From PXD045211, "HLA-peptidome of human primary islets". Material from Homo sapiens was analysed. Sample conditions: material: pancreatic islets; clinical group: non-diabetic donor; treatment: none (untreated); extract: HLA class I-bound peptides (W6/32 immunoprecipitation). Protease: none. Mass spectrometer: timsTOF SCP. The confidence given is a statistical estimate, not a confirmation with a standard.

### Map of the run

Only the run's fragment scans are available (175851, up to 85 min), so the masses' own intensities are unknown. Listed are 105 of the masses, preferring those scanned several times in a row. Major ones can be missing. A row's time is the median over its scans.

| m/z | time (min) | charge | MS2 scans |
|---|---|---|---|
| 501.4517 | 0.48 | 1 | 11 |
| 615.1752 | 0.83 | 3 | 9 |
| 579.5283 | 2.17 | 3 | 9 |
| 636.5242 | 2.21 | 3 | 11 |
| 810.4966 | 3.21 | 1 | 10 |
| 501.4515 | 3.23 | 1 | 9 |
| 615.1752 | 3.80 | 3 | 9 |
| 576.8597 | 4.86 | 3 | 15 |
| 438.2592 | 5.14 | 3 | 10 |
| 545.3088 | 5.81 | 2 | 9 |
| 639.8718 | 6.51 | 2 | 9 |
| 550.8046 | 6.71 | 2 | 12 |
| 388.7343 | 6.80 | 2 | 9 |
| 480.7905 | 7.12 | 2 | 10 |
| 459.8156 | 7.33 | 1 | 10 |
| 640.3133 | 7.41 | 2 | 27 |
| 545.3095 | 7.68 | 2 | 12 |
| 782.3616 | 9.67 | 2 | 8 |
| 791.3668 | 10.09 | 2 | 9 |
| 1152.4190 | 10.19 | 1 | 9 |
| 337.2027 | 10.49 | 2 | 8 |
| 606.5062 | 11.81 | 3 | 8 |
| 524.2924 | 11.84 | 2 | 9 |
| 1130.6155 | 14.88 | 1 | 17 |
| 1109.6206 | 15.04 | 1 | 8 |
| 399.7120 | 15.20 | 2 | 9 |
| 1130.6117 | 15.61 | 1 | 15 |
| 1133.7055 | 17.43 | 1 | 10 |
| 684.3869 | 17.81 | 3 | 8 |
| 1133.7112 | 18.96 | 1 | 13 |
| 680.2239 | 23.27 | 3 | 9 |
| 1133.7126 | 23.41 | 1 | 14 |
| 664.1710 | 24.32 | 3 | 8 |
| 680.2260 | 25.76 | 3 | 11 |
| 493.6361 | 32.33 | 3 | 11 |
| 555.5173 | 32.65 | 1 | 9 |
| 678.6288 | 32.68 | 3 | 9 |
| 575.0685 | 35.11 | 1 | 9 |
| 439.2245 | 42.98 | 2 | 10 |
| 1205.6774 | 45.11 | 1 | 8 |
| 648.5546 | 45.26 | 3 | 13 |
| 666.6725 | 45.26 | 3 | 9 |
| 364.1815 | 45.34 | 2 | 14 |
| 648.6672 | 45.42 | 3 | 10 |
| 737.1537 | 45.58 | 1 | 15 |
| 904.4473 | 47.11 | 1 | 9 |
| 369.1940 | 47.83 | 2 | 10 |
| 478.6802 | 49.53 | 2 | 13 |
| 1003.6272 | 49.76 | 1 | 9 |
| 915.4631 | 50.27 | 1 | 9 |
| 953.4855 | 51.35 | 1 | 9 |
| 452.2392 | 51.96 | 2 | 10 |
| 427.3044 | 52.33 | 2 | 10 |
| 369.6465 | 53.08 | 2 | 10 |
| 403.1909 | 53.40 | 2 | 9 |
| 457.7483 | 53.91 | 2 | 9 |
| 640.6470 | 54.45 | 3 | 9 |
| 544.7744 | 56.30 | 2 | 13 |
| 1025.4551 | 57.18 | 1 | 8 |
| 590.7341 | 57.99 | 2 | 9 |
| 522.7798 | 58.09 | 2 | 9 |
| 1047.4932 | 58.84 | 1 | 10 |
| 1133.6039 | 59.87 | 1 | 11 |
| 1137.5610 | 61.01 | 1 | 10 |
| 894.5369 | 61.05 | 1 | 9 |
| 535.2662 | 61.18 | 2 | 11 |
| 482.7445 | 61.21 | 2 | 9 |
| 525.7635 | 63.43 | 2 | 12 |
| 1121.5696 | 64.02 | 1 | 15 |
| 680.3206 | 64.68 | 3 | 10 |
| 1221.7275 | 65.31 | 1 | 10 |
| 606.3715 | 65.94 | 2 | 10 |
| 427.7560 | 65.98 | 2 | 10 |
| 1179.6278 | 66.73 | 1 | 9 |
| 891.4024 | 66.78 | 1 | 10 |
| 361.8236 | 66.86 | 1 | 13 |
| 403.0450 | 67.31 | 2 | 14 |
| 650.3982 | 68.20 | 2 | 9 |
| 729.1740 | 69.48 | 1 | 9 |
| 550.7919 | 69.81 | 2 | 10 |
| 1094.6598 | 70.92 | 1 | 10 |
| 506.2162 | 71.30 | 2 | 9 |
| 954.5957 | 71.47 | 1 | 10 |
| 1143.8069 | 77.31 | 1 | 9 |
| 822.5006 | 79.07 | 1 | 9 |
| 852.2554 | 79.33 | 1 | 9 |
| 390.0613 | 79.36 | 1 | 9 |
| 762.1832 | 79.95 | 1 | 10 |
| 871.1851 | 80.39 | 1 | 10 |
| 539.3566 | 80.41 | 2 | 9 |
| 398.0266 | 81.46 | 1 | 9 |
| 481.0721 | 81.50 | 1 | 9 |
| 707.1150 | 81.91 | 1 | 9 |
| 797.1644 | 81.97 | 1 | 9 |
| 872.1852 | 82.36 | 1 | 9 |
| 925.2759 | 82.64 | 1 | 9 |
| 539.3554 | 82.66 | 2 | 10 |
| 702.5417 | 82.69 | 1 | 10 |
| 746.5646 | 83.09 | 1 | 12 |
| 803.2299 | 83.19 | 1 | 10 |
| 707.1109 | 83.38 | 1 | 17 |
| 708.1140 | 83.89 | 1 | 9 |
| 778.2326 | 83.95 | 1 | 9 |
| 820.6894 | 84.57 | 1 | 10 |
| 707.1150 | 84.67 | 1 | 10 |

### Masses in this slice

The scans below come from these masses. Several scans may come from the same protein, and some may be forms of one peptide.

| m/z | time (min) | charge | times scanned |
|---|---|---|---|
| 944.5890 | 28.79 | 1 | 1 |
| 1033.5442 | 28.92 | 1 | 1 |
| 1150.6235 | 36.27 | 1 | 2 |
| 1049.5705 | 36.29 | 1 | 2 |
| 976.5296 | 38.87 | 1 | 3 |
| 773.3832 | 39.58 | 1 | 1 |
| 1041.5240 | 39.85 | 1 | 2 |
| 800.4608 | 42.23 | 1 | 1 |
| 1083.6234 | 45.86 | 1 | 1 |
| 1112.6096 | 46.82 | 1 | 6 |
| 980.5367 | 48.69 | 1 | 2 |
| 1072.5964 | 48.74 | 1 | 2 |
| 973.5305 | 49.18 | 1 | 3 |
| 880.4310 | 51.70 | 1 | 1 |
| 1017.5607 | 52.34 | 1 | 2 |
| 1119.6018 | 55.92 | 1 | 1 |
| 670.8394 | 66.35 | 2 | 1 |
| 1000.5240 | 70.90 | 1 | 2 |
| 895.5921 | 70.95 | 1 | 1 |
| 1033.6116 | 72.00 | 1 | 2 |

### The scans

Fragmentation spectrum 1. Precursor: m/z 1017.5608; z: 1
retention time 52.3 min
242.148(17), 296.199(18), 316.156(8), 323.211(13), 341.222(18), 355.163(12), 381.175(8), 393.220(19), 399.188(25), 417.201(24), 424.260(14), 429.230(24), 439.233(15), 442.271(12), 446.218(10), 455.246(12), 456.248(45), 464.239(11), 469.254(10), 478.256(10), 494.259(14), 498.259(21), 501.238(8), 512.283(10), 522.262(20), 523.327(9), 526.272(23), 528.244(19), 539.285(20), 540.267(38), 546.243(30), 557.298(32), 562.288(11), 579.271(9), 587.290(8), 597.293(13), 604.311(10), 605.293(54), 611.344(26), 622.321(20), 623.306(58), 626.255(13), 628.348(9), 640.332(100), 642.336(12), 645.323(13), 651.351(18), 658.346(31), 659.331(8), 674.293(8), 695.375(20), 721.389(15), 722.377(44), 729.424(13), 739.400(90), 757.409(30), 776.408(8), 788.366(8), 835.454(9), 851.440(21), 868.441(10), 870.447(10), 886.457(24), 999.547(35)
Fragment ions:
y7	776.408
b2	242.148
b3	341.222
b4	456.248
b5	557.298
b6	658.346
b7	757.409
b8	886.457
y6-18	659.331
b5-18	539.285
b5-17	540.267
b6-18	640.332
b7-18	739.400
b8-18	868.441
a7	729.424
precursor-18	999.547
internal-VDT	316.156
internal-VDTT	417.201
internal-LVDT	429.230
First choice: QLVDTTVEL, firm
Protein: Splicing factor 3B subunit 1 (SF3B1, O75533)

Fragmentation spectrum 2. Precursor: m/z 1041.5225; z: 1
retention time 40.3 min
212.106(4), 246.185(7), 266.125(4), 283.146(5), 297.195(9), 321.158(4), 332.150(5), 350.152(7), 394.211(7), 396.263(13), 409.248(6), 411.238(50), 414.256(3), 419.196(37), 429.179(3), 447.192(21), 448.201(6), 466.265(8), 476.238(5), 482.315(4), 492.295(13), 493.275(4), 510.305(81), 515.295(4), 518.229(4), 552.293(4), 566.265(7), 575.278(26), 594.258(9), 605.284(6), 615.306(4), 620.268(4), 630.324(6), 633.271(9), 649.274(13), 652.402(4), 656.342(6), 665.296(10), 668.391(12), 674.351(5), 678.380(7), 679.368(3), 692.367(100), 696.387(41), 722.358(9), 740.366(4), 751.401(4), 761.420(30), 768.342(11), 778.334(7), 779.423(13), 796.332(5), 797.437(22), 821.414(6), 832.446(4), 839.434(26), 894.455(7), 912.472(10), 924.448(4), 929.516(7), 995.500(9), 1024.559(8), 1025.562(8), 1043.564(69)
Fragment ions:
y2	246.185
y3	409.248
y4	466.265
y6	692.367
y7	839.434
b3	350.152
b4	447.192
b6	633.271
b7	796.332
b8	924.448
y6-18	674.351
y7-18	821.414
b7-18	778.334
a6	605.284
a7	768.342
internal-PEGYK	575.278
b4 iso1	448.201
First choice: AMFPEGYKV, firm
Protein: Splicing factor 3B subunit 1 (SF3B1, O75533)

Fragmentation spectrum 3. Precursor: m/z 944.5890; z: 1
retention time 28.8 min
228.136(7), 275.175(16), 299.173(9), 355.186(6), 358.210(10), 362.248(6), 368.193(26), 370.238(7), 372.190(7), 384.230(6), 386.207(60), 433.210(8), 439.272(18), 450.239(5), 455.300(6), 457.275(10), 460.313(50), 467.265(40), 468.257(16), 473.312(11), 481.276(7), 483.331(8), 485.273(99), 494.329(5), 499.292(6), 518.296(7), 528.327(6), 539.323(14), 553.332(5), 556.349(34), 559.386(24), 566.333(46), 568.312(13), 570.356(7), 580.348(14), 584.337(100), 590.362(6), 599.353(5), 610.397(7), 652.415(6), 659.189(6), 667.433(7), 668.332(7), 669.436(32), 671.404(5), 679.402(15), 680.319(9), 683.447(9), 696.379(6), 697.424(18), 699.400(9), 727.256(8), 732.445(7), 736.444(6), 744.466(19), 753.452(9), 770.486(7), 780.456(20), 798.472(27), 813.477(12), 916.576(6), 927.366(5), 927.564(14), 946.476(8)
Fragment ions:
y4	460.313
y5	559.386
y7	744.466
b4	386.207
b5	485.273
b6	584.337
b7	697.424
b8	798.472
y6-18	669.436
b4-18	368.193
b5-18	467.265
b6-18	566.333
b7-18	679.402
b8-18	780.456
a4	358.210
a5	457.275
a6	556.349
a8	770.486
precursor-17	927.564
internal-QV	228.136
internal-LGQ	299.173
internal-GQVV	384.230
First choice: SLGQVVITK, firm
Protein: Lysine-specific demethylase 4B (KDM4B, O94953)

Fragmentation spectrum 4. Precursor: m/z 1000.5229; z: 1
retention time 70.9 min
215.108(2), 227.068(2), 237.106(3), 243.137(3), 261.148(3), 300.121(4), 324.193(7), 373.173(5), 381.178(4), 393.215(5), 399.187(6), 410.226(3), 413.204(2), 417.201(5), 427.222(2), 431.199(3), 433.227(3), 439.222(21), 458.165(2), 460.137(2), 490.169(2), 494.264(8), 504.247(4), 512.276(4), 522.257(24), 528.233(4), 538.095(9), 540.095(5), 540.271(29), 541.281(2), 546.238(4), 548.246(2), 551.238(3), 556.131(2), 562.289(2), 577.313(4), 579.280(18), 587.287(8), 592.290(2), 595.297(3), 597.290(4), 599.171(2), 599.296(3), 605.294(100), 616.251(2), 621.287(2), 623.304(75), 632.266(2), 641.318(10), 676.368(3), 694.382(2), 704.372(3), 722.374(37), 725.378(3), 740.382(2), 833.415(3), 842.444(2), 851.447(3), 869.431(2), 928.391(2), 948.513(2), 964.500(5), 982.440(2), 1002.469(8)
Relative to scan 1, this peptide measures about 17.04 Da lighter. Shifted by that mass: scan 1's b3 to 324.193, b5 to 540.271, b6 to 641.318, b7 to 740.382, b8 to 869.431.
Fragment ions:
y2	261.148
b3	324.193
b4	439.222
b5	540.271
b6	641.318
b7	740.382
b8	869.431
y2-18	243.137
b5-18	522.257
b6-18	623.304
b7-18	722.374
a5	512.276
internal-VD	215.108
internal-VDTT	417.201
b5 iso1	541.281
First choice: (pyro)-QLVDTTVEL, firm
Protein: Splicing factor 3B subunit 1 (SF3B1, O75533)

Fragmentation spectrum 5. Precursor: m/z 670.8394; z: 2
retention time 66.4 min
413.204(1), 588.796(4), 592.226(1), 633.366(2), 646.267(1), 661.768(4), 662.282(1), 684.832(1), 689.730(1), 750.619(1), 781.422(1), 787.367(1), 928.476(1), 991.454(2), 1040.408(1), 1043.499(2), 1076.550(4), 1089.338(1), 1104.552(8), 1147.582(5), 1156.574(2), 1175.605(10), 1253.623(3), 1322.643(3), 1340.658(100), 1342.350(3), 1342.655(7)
Fragment ions:
y8	928.476
y9	1043.499
y10	1156.574
y11	1253.623
b4	413.204
b7	787.367
b9	991.454
b10	1104.552
b11	1175.605
a10	1076.550
a11	1147.582
precursor	1340.658
First choice: SPLDMKDGFLAF, firm
Protein: Trafficking protein particle complex subunit 1 (TRAPPC1, Q9Y5R8)

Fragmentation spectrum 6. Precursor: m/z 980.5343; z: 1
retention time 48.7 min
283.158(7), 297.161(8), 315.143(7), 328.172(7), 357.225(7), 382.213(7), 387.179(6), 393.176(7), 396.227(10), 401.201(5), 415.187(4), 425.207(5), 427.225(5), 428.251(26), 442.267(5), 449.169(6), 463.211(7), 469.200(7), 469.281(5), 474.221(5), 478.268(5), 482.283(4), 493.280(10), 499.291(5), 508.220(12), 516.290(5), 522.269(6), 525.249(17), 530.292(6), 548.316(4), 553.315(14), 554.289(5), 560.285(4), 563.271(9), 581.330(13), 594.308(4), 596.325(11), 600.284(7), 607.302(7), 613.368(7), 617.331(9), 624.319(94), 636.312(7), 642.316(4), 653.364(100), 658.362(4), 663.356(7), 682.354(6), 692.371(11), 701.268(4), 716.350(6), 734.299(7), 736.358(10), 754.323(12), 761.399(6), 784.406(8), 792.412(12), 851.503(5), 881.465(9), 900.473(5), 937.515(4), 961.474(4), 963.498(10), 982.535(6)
Fragment ions:
y5	428.251
y7	653.364
y8	784.406
y9	881.465
b3	328.172
b6	624.319
b8	792.412
b6-17	607.302
a6	596.325
precursor-17	963.498
internal-PQA	297.161
internal-PQAPAG	522.269
internal-PMPQA	525.249
First choice: VPMPQAPAGL, firm
Protein: Small nuclear ribonucleoprotein-associated proteins B and B' (SNRPB, P14678)

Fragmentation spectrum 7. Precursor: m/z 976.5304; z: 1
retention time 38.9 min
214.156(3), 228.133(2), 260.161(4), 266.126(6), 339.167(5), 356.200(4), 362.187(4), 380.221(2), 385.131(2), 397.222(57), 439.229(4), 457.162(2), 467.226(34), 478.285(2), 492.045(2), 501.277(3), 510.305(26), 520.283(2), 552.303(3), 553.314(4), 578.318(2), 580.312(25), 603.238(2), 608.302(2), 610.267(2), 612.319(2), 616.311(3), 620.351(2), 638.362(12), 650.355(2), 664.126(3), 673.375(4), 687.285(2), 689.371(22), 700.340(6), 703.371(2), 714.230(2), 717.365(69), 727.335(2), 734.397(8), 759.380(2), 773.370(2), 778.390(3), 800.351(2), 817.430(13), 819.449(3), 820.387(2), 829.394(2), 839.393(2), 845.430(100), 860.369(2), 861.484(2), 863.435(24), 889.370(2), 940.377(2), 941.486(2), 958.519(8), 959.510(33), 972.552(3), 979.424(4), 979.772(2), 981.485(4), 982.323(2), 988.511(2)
Fragment ions:
y2	260.161
y3	397.222
y4	510.305
y5	638.362
b3	339.167
b4	467.226
b5	580.312
b6	717.365
b7	845.430
b6-17	700.340
a4	439.229
a6	689.371
a7	817.430
precursor-18	958.519
internal-QV	228.133
internal-HQ	266.126
internal-VQIH	478.285
First choice: (pyro)-QQVQIHQI, firm
Protein: Protein BANP (BANP, Q8N9N5)

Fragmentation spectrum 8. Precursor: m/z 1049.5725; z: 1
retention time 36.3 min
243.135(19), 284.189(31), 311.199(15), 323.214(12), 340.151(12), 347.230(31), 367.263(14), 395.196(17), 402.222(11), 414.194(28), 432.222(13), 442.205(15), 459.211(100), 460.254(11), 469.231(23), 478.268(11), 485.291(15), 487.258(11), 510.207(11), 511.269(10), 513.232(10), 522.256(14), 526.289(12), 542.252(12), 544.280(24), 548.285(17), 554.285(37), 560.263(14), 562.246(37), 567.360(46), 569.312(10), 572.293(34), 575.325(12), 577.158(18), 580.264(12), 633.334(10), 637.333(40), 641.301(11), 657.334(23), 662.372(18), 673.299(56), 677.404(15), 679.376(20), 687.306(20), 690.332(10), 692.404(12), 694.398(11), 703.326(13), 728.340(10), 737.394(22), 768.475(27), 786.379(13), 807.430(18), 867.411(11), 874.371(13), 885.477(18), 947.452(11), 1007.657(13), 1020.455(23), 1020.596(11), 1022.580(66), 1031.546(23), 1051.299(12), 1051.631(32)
Fragment ions:
y3	347.230
y4	478.268
y6	692.404
y7	807.430
b2	243.135
b4	459.211
b5	572.293
b6	703.326
y4-18	460.254
b5-18	554.285
b7-18	786.379
precursor-18	1031.546
First choice: IEDTLMTVK, firm
Protein: Arfaptin-1 (ARFIP1, P53367)

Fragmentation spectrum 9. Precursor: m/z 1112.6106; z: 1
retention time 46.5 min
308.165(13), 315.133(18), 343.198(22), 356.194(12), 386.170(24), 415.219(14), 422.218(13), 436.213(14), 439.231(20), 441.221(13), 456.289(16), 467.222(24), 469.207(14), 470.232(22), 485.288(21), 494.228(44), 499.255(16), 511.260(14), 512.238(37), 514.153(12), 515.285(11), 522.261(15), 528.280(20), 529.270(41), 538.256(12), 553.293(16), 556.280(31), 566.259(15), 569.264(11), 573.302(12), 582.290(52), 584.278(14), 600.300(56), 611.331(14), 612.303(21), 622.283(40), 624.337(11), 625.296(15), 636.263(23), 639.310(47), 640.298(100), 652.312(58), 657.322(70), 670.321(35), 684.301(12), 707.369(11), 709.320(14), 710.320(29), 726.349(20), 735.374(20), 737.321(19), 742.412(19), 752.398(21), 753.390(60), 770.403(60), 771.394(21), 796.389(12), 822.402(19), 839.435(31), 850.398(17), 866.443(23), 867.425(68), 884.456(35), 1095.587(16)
Fragment ions:
y3	343.198
y4	456.289
b4	415.219
b5	529.270
b6	600.300
b7	657.322
b8	770.403
b9	884.456
b5-18	511.260
b5-17	512.238
b6-18	582.290
b7-18	639.310
b7-17	640.298
b8-18	752.398
b8-17	753.390
b9-18	866.443
b9-17	867.425
a8	742.412
precursor-17	1095.587
internal-AEN	315.133
internal-NAGL	356.194
internal-AENA	386.170
b8 iso1	771.394
First choice: TLAENAGLNPI, firm
Protein: T-complex protein 1 subunit delta (CCT4, P50991)

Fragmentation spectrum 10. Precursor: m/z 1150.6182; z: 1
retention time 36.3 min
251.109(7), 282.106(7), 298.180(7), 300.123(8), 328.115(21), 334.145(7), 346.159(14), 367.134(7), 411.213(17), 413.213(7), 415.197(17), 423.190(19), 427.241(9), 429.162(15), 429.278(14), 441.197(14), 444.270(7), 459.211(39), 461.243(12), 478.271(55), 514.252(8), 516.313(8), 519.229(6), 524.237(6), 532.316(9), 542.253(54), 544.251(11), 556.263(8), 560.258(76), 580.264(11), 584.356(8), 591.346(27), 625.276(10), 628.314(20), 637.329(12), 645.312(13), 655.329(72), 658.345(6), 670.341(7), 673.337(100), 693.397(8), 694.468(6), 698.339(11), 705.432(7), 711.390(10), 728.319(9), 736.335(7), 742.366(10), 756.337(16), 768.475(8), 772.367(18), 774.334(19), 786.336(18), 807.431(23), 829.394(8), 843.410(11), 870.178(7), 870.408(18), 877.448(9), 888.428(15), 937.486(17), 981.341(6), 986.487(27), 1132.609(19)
Relative to scan 8, this peptide measures about 101.05 Da heavier. The peaks in common include that scan's y4 and y7. Shifted by that mass: scan 8's b4 to 560.258 (b5 here), b5 to 673.337 (b6 here).
Fragment ions:
y4	478.271
y7	807.431
b4	459.211
b5	560.258
b6	673.337
b5-18	542.253
b6-18	655.329
b9-18	986.487
First choice: TIEDTLMTVK, good
Protein: Arfaptin-1 (ARFIP1, P53367)

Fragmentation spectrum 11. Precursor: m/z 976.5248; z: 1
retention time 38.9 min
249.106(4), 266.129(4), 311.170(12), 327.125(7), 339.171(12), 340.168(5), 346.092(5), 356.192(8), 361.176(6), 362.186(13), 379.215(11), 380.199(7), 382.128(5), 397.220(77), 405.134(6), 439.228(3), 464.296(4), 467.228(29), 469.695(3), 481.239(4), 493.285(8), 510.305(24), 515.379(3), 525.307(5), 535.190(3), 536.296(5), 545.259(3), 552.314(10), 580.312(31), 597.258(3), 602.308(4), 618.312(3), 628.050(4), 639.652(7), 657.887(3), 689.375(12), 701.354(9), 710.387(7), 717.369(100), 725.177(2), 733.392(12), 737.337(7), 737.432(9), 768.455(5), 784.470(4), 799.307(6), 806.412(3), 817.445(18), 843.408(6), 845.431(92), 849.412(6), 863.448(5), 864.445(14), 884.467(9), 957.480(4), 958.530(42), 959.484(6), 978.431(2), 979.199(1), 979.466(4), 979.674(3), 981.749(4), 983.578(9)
The same precursor as scan 7 and at about the same time. The peaks in common include scan 7's b3, b4, b5, b6, b7, y3 and y4.
Fragment ions:
y3	397.220
y4	510.305
y6	737.432
b3	339.171
b4	467.228
b5	580.312
b6	717.369
b7	845.431
y3-18	379.215
y4-17	493.285
a3	311.170
a4	439.228
a5	552.314
a6	689.375
a7	817.445
precursor-17	959.484
internal-HQ	266.129
internal-QVQ	356.192
b3 iso1	340.168
First choice: (pyro)-QQVQIHQI, firm
Protein: Protein BANP (BANP, Q8N9N5)

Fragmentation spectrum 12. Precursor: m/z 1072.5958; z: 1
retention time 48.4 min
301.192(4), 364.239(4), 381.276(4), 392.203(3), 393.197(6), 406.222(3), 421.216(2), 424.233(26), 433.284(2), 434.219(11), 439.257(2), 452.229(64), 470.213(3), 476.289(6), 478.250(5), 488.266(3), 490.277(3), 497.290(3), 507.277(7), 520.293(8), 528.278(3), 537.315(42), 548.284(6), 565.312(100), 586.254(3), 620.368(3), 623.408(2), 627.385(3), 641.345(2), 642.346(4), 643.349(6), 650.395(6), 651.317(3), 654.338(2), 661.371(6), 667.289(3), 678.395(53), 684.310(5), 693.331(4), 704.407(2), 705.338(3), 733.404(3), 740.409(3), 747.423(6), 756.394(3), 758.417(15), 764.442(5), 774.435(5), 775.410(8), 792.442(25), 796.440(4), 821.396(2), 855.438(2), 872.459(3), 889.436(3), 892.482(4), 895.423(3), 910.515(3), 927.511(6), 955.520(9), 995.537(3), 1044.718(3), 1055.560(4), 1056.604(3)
Fragment ions:
y6	758.417
y7	872.459
b4	452.229
b5	565.312
b6	678.395
b7	792.442
b8	955.520
y7-17	855.438
b4-18	434.219
b5-17	548.284
b6-17	661.371
b7-18	774.435
b7-17	775.410
a4	424.233
a5	537.315
a6	650.395
a7	764.442
a8	927.511
precursor-17	1055.560
internal-HLL	364.239
First choice: SLNHLLNYV, firm
Protein: Splicing factor 3B subunit 1 (SF3B1, O75533)

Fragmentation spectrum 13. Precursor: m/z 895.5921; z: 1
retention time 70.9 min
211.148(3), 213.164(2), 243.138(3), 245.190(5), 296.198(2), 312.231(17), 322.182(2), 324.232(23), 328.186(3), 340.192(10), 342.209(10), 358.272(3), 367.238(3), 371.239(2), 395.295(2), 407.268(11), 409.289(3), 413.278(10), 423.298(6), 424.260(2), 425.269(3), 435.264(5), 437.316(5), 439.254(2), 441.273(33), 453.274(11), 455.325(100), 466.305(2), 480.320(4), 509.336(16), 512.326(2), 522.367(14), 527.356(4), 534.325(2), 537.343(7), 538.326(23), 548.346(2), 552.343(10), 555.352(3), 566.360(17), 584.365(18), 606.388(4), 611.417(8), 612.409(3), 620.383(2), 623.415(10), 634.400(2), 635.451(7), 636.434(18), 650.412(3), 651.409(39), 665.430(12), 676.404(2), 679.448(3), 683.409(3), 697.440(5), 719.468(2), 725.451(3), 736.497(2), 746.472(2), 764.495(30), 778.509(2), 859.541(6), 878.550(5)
Fragment ions:
y2	245.190
y3	358.272
y4	455.325
y5	584.365
b3	312.231
b4	441.273
b5	538.326
b6	651.409
b7	764.495
y4-18	437.316
y5-18	566.360
y6-18	679.448
y7-18	778.509
a4	413.278
a6	623.415
a7	736.497
internal-PL	211.148
internal-VI	213.164
internal-IE	243.138
internal-IEP-18	322.182
internal-PLL	324.232
internal-IEP	340.192
internal-VIE	342.209
internal-VIEP	439.254
internal-IEPL	453.274
First choice: VVIEPLLI, firm
Protein: Splicing factor 3B subunit 1 (SF3B1, O75533)

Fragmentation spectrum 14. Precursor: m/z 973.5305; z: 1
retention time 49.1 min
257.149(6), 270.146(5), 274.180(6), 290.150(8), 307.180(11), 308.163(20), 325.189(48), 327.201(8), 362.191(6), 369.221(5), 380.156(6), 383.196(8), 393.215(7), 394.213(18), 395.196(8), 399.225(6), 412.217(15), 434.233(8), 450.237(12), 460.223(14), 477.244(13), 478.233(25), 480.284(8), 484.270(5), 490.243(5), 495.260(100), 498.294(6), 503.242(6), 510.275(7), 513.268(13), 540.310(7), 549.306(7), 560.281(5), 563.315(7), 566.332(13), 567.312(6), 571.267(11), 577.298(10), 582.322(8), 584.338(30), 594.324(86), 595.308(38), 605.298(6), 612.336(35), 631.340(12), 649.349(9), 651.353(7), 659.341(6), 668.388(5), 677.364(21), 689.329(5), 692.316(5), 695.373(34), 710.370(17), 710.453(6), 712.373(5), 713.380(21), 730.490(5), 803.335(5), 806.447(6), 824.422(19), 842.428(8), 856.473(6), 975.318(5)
Fragment ions:
y3	362.191
y6	649.349
b3	325.189
b4	412.217
b5	513.268
b6	612.336
b7	713.380
b8	842.428
y6-18	631.340
b4-18	394.213
b4-17	395.196
b5-18	495.260
b6-18	594.324
b6-17	595.308
b7-18	695.373
b8-18	824.422
a6	584.338
internal-PIST	399.225
internal-PISTV	498.294
First choice: NPISTVTEL, firm
Protein: T-complex protein 1 subunit delta (CCT4, P50991)

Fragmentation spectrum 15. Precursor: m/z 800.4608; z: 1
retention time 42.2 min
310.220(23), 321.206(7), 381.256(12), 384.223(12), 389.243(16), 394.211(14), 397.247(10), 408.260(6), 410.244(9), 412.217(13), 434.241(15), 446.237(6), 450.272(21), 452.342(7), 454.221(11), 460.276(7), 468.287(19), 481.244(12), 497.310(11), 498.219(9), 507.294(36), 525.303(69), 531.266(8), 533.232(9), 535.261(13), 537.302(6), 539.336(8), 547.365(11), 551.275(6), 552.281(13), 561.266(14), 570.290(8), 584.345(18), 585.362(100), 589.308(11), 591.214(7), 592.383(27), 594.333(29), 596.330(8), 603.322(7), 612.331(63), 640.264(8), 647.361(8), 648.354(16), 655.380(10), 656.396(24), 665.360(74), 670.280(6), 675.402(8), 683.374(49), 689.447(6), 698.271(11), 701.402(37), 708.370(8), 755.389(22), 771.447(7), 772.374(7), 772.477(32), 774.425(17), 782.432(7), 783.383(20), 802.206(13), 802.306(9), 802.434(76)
Fragment ions:
y4	389.243
y6	585.362
y7	656.396
b5	412.217
b6	525.303
b7	612.331
b8	683.374
b5-18	394.211
b6-18	507.294
b7-18	594.333
b8-18	665.360
a5	384.223
a6	497.310
a7	584.345
a8	655.380
precursor-18	782.432
internal-APVL	381.256
internal-PVLS	397.247
internal-PVLSA	468.287
First choice: GSAPVLSAV, good
Protein: Cell adhesion molecule CEACAM6 (CEACAM6, P40199)

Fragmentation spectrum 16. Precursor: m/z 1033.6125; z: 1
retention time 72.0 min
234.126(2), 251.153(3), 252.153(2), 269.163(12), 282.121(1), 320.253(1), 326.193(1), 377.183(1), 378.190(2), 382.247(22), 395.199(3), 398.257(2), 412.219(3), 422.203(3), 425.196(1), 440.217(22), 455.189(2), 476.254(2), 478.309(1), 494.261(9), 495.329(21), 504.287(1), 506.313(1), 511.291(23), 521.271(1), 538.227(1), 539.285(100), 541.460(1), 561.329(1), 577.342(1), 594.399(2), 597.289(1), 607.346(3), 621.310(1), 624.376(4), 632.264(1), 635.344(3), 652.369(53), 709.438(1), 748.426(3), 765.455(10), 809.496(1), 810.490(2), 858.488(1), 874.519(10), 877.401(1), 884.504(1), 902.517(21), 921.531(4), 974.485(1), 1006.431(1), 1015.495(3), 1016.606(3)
Fragment ions:
y2	269.163
y3	382.247
y4	495.329
y5	594.399
y7	809.496
b4	440.217
b5	539.285
b6	652.369
b7	765.455
b8	902.517
y2-18	251.153
b4-18	422.203
b5-18	521.271
b6-17	635.344
b7-17	748.426
b8-18	884.504
a4	412.219
a5	511.291
a6	624.376
a8	874.519
First choice: (pyro)-QLTNVILHL, firm
Protein: Mitochondrial dynamics protein MIEF1 (MIEF1, Q9NQG6)

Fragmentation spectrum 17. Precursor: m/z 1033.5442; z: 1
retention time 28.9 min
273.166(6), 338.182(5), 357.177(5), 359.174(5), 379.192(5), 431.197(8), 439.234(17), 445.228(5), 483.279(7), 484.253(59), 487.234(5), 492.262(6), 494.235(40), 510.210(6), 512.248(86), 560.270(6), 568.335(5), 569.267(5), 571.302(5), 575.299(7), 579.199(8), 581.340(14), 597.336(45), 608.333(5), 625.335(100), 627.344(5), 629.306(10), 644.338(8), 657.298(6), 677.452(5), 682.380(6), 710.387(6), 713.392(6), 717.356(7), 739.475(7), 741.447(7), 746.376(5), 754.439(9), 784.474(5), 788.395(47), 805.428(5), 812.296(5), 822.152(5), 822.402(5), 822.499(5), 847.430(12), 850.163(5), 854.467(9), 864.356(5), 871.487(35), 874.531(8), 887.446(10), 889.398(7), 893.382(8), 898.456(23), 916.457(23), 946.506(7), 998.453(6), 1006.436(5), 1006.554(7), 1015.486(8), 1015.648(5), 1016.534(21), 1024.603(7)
Fragment ions:
y6	746.376
y7	847.430
y8	946.506
b5	512.248
b6	625.335
b7	788.395
b8	916.457
b4-18	357.177
b5-18	494.235
b8-18	898.456
a5	484.253
a6	597.336
internal-SHI	338.182
internal-TSHI	439.234
First choice: SVTSHIYQV, firm
Protein: Lysine-specific demethylase 4B (KDM4B, O94953)

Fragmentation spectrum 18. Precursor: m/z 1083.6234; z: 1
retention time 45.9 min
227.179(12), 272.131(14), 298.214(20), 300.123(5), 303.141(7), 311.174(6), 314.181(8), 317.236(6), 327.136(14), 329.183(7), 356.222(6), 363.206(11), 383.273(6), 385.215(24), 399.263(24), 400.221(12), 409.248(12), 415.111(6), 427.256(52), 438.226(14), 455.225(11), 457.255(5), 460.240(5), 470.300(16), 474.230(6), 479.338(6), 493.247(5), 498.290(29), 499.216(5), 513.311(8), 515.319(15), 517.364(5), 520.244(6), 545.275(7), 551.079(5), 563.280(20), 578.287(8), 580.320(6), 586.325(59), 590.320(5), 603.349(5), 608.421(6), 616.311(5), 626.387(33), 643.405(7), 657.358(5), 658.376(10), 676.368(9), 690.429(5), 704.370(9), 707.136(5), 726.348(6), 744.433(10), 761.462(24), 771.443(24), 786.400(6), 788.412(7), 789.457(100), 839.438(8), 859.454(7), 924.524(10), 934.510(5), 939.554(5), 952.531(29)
Fragment ions:
y4	586.325
y5	657.358
y6	786.400
b2	227.179
b3	298.214
b4	427.256
b5	498.290
b6	626.387
b7	789.457
b8	952.531
y7-18	839.438
b4-18	409.248
b7-18	771.443
b8-18	934.510
a4	399.263
a5	470.300
a7	761.462
a8	924.524
internal-EAK-18	311.174
internal-YY	327.136
internal-EAK	329.183
internal-AKY	363.206
internal-LAEA	385.215
internal-AEAK	400.221
internal-KYY	455.225
First choice: LLAEAKYYL, firm
Protein: BTB/POZ domain-containing adapter for CUL3-mediated RhoA degradation protein 3 (KCTD10, Q9H3F6)

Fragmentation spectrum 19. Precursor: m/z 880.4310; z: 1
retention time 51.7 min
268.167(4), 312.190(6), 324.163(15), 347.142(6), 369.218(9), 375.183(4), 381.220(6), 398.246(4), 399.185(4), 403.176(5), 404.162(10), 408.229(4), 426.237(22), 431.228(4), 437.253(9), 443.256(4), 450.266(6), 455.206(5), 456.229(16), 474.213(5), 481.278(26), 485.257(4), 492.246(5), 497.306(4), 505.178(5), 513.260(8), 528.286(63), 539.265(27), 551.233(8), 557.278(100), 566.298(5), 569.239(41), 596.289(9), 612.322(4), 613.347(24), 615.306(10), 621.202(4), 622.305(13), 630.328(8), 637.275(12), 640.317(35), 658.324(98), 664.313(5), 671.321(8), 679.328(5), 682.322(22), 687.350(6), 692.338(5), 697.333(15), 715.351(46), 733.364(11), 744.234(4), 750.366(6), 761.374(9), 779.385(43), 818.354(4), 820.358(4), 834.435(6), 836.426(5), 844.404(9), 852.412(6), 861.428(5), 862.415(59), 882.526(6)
Fragment ions:
y3	324.163
y4	455.206
y6	569.239
y7	682.322
y8	779.385
b3	312.190
b4	369.218
b5	426.237
b6	557.278
b7	658.324
b8	715.351
y6-18	551.233
y7-18	664.313
y8-18	761.374
b5-18	408.229
b6-18	539.265
b7-18	640.317
b8-18	697.333
a5	398.246
a7	630.328
a8	687.350
precursor-18	862.415
internal-PLG	268.167
internal-GGMT	347.142
internal-PLGGM	456.229
First choice: TPLGGMTGF, firm
Protein: Splicing factor 3B subunit 1 (SF3B1, O75533)

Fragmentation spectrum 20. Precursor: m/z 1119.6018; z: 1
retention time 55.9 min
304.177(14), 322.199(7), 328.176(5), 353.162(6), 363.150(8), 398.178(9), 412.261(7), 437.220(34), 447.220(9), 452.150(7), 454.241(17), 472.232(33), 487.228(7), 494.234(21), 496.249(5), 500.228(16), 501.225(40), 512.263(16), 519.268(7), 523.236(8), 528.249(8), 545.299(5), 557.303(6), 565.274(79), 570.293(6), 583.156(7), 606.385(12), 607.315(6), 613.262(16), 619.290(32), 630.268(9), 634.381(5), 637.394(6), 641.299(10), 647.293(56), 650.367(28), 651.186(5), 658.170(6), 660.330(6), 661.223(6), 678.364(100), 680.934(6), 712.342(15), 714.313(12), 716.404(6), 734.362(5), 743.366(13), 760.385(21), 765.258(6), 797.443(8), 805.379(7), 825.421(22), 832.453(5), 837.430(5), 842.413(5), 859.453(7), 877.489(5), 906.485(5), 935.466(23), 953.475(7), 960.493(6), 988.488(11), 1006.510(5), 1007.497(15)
Fragment ions:
y7	935.466
b3	322.199
b4	437.220
b5	565.274
b6	678.364
b7	825.421
b8	988.488
b6-18	660.330
a6	650.367
a7	797.443
a8	960.493
internal-LHDQ	494.234
First choice: ALHDQLFYL, firm
Protein: Prenylcysteine oxidase 1-like (PCYOX1L, Q8NBM8)

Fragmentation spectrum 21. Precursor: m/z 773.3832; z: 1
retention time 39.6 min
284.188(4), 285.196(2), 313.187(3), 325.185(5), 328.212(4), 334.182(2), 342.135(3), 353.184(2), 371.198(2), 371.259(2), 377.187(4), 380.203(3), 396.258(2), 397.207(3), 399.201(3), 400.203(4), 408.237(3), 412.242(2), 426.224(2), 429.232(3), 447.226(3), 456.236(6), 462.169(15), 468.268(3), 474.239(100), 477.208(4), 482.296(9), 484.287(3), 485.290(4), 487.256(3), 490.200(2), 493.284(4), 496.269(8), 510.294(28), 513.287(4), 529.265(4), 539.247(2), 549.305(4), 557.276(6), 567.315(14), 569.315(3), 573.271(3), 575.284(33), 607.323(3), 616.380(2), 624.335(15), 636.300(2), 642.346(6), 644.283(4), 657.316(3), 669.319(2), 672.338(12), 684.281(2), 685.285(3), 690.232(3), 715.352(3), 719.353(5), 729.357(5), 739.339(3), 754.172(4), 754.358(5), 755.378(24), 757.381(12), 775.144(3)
Fragment ions:
y4	377.187
y5	474.239
y6	575.284
y7	672.338
b4	397.207
b5	510.294
b6	567.315
b7	624.335
y6-18	557.276
b6-18	549.305
a5	482.296
precursor-18	755.378
internal-PLGG	325.185
First choice: TPTPLGGM, firm
Protein: Splicing factor 3B subunit 1 (SF3B1, O75533)

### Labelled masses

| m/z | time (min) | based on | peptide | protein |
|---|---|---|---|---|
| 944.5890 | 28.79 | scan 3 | SLGQVVITK | KDM4B |
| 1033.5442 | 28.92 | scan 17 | SVTSHIYQV | KDM4B |
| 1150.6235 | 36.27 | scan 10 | TIEDTLMTVK | ARFIP1 |
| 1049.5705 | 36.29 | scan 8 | IEDTLMTVK | ARFIP1 |
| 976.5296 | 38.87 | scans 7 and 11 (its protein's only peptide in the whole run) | (pyro)-QQVQIHQI | BANP (rests on one peptide) |
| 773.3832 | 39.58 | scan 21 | TPTPLGGM | SF3B1 |
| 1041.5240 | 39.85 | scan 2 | AMFPEGYKV | SF3B1 |
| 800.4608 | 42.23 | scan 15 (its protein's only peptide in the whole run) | GSAPVLSAV | CEACAM6 (rests on one peptide) |
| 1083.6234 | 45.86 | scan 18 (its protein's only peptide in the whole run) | LLAEAKYYL | KCTD10 (rests on one peptide) |
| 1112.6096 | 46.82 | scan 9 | TLAENAGLNPI | CCT4 |
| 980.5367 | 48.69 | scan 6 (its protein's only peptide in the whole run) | VPMPQAPAGL | SNRPB (rests on one peptide) |
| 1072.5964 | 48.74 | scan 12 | SLNHLLNYV | SF3B1 |
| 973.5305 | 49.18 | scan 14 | NPISTVTEL | CCT4 |
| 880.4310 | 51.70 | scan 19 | TPLGGMTGF | SF3B1 |
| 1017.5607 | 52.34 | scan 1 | QLVDTTVEL | SF3B1 |
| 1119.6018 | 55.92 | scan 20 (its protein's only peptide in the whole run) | ALHDQLFYL | PCYOX1L (rests on one peptide) |
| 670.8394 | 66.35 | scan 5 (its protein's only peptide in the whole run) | SPLDMKDGFLAF | TRAPPC1 (rests on one peptide) |
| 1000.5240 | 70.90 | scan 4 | (pyro)-QLVDTTVEL | SF3B1 |
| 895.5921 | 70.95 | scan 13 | VVIEPLLI | SF3B1 |
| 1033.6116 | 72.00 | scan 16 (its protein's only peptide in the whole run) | (pyro)-QLTNVILHL | MIEF1 (rests on one peptide) |

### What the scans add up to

- Scans 1, 2, 4, 12, 13, 19 and 21: 6 peptides of Splicing factor 3B subunit 1 (SF3B1, O75533). These scans cover residues 406-414, 434-444, 576-583, 832-840 and 1207-1215 of its 1304 residues.
- Scans 3 and 17: 2 peptides of Lysine-specific demethylase 4B (KDM4B, O94953). These scans cover residues 920-928 and 1000-1008 of its 1096 residues.
- Scans 8 and 10: 2 peptides of Arfaptin-1 (ARFIP1, P53367). These scans cover residues 249-258 of its 373 residues.
- Scans 9 and 14: 2 peptides of T-complex protein 1 subunit delta (CCT4, P50991). These scans cover residues 464-480 of its 539 residues.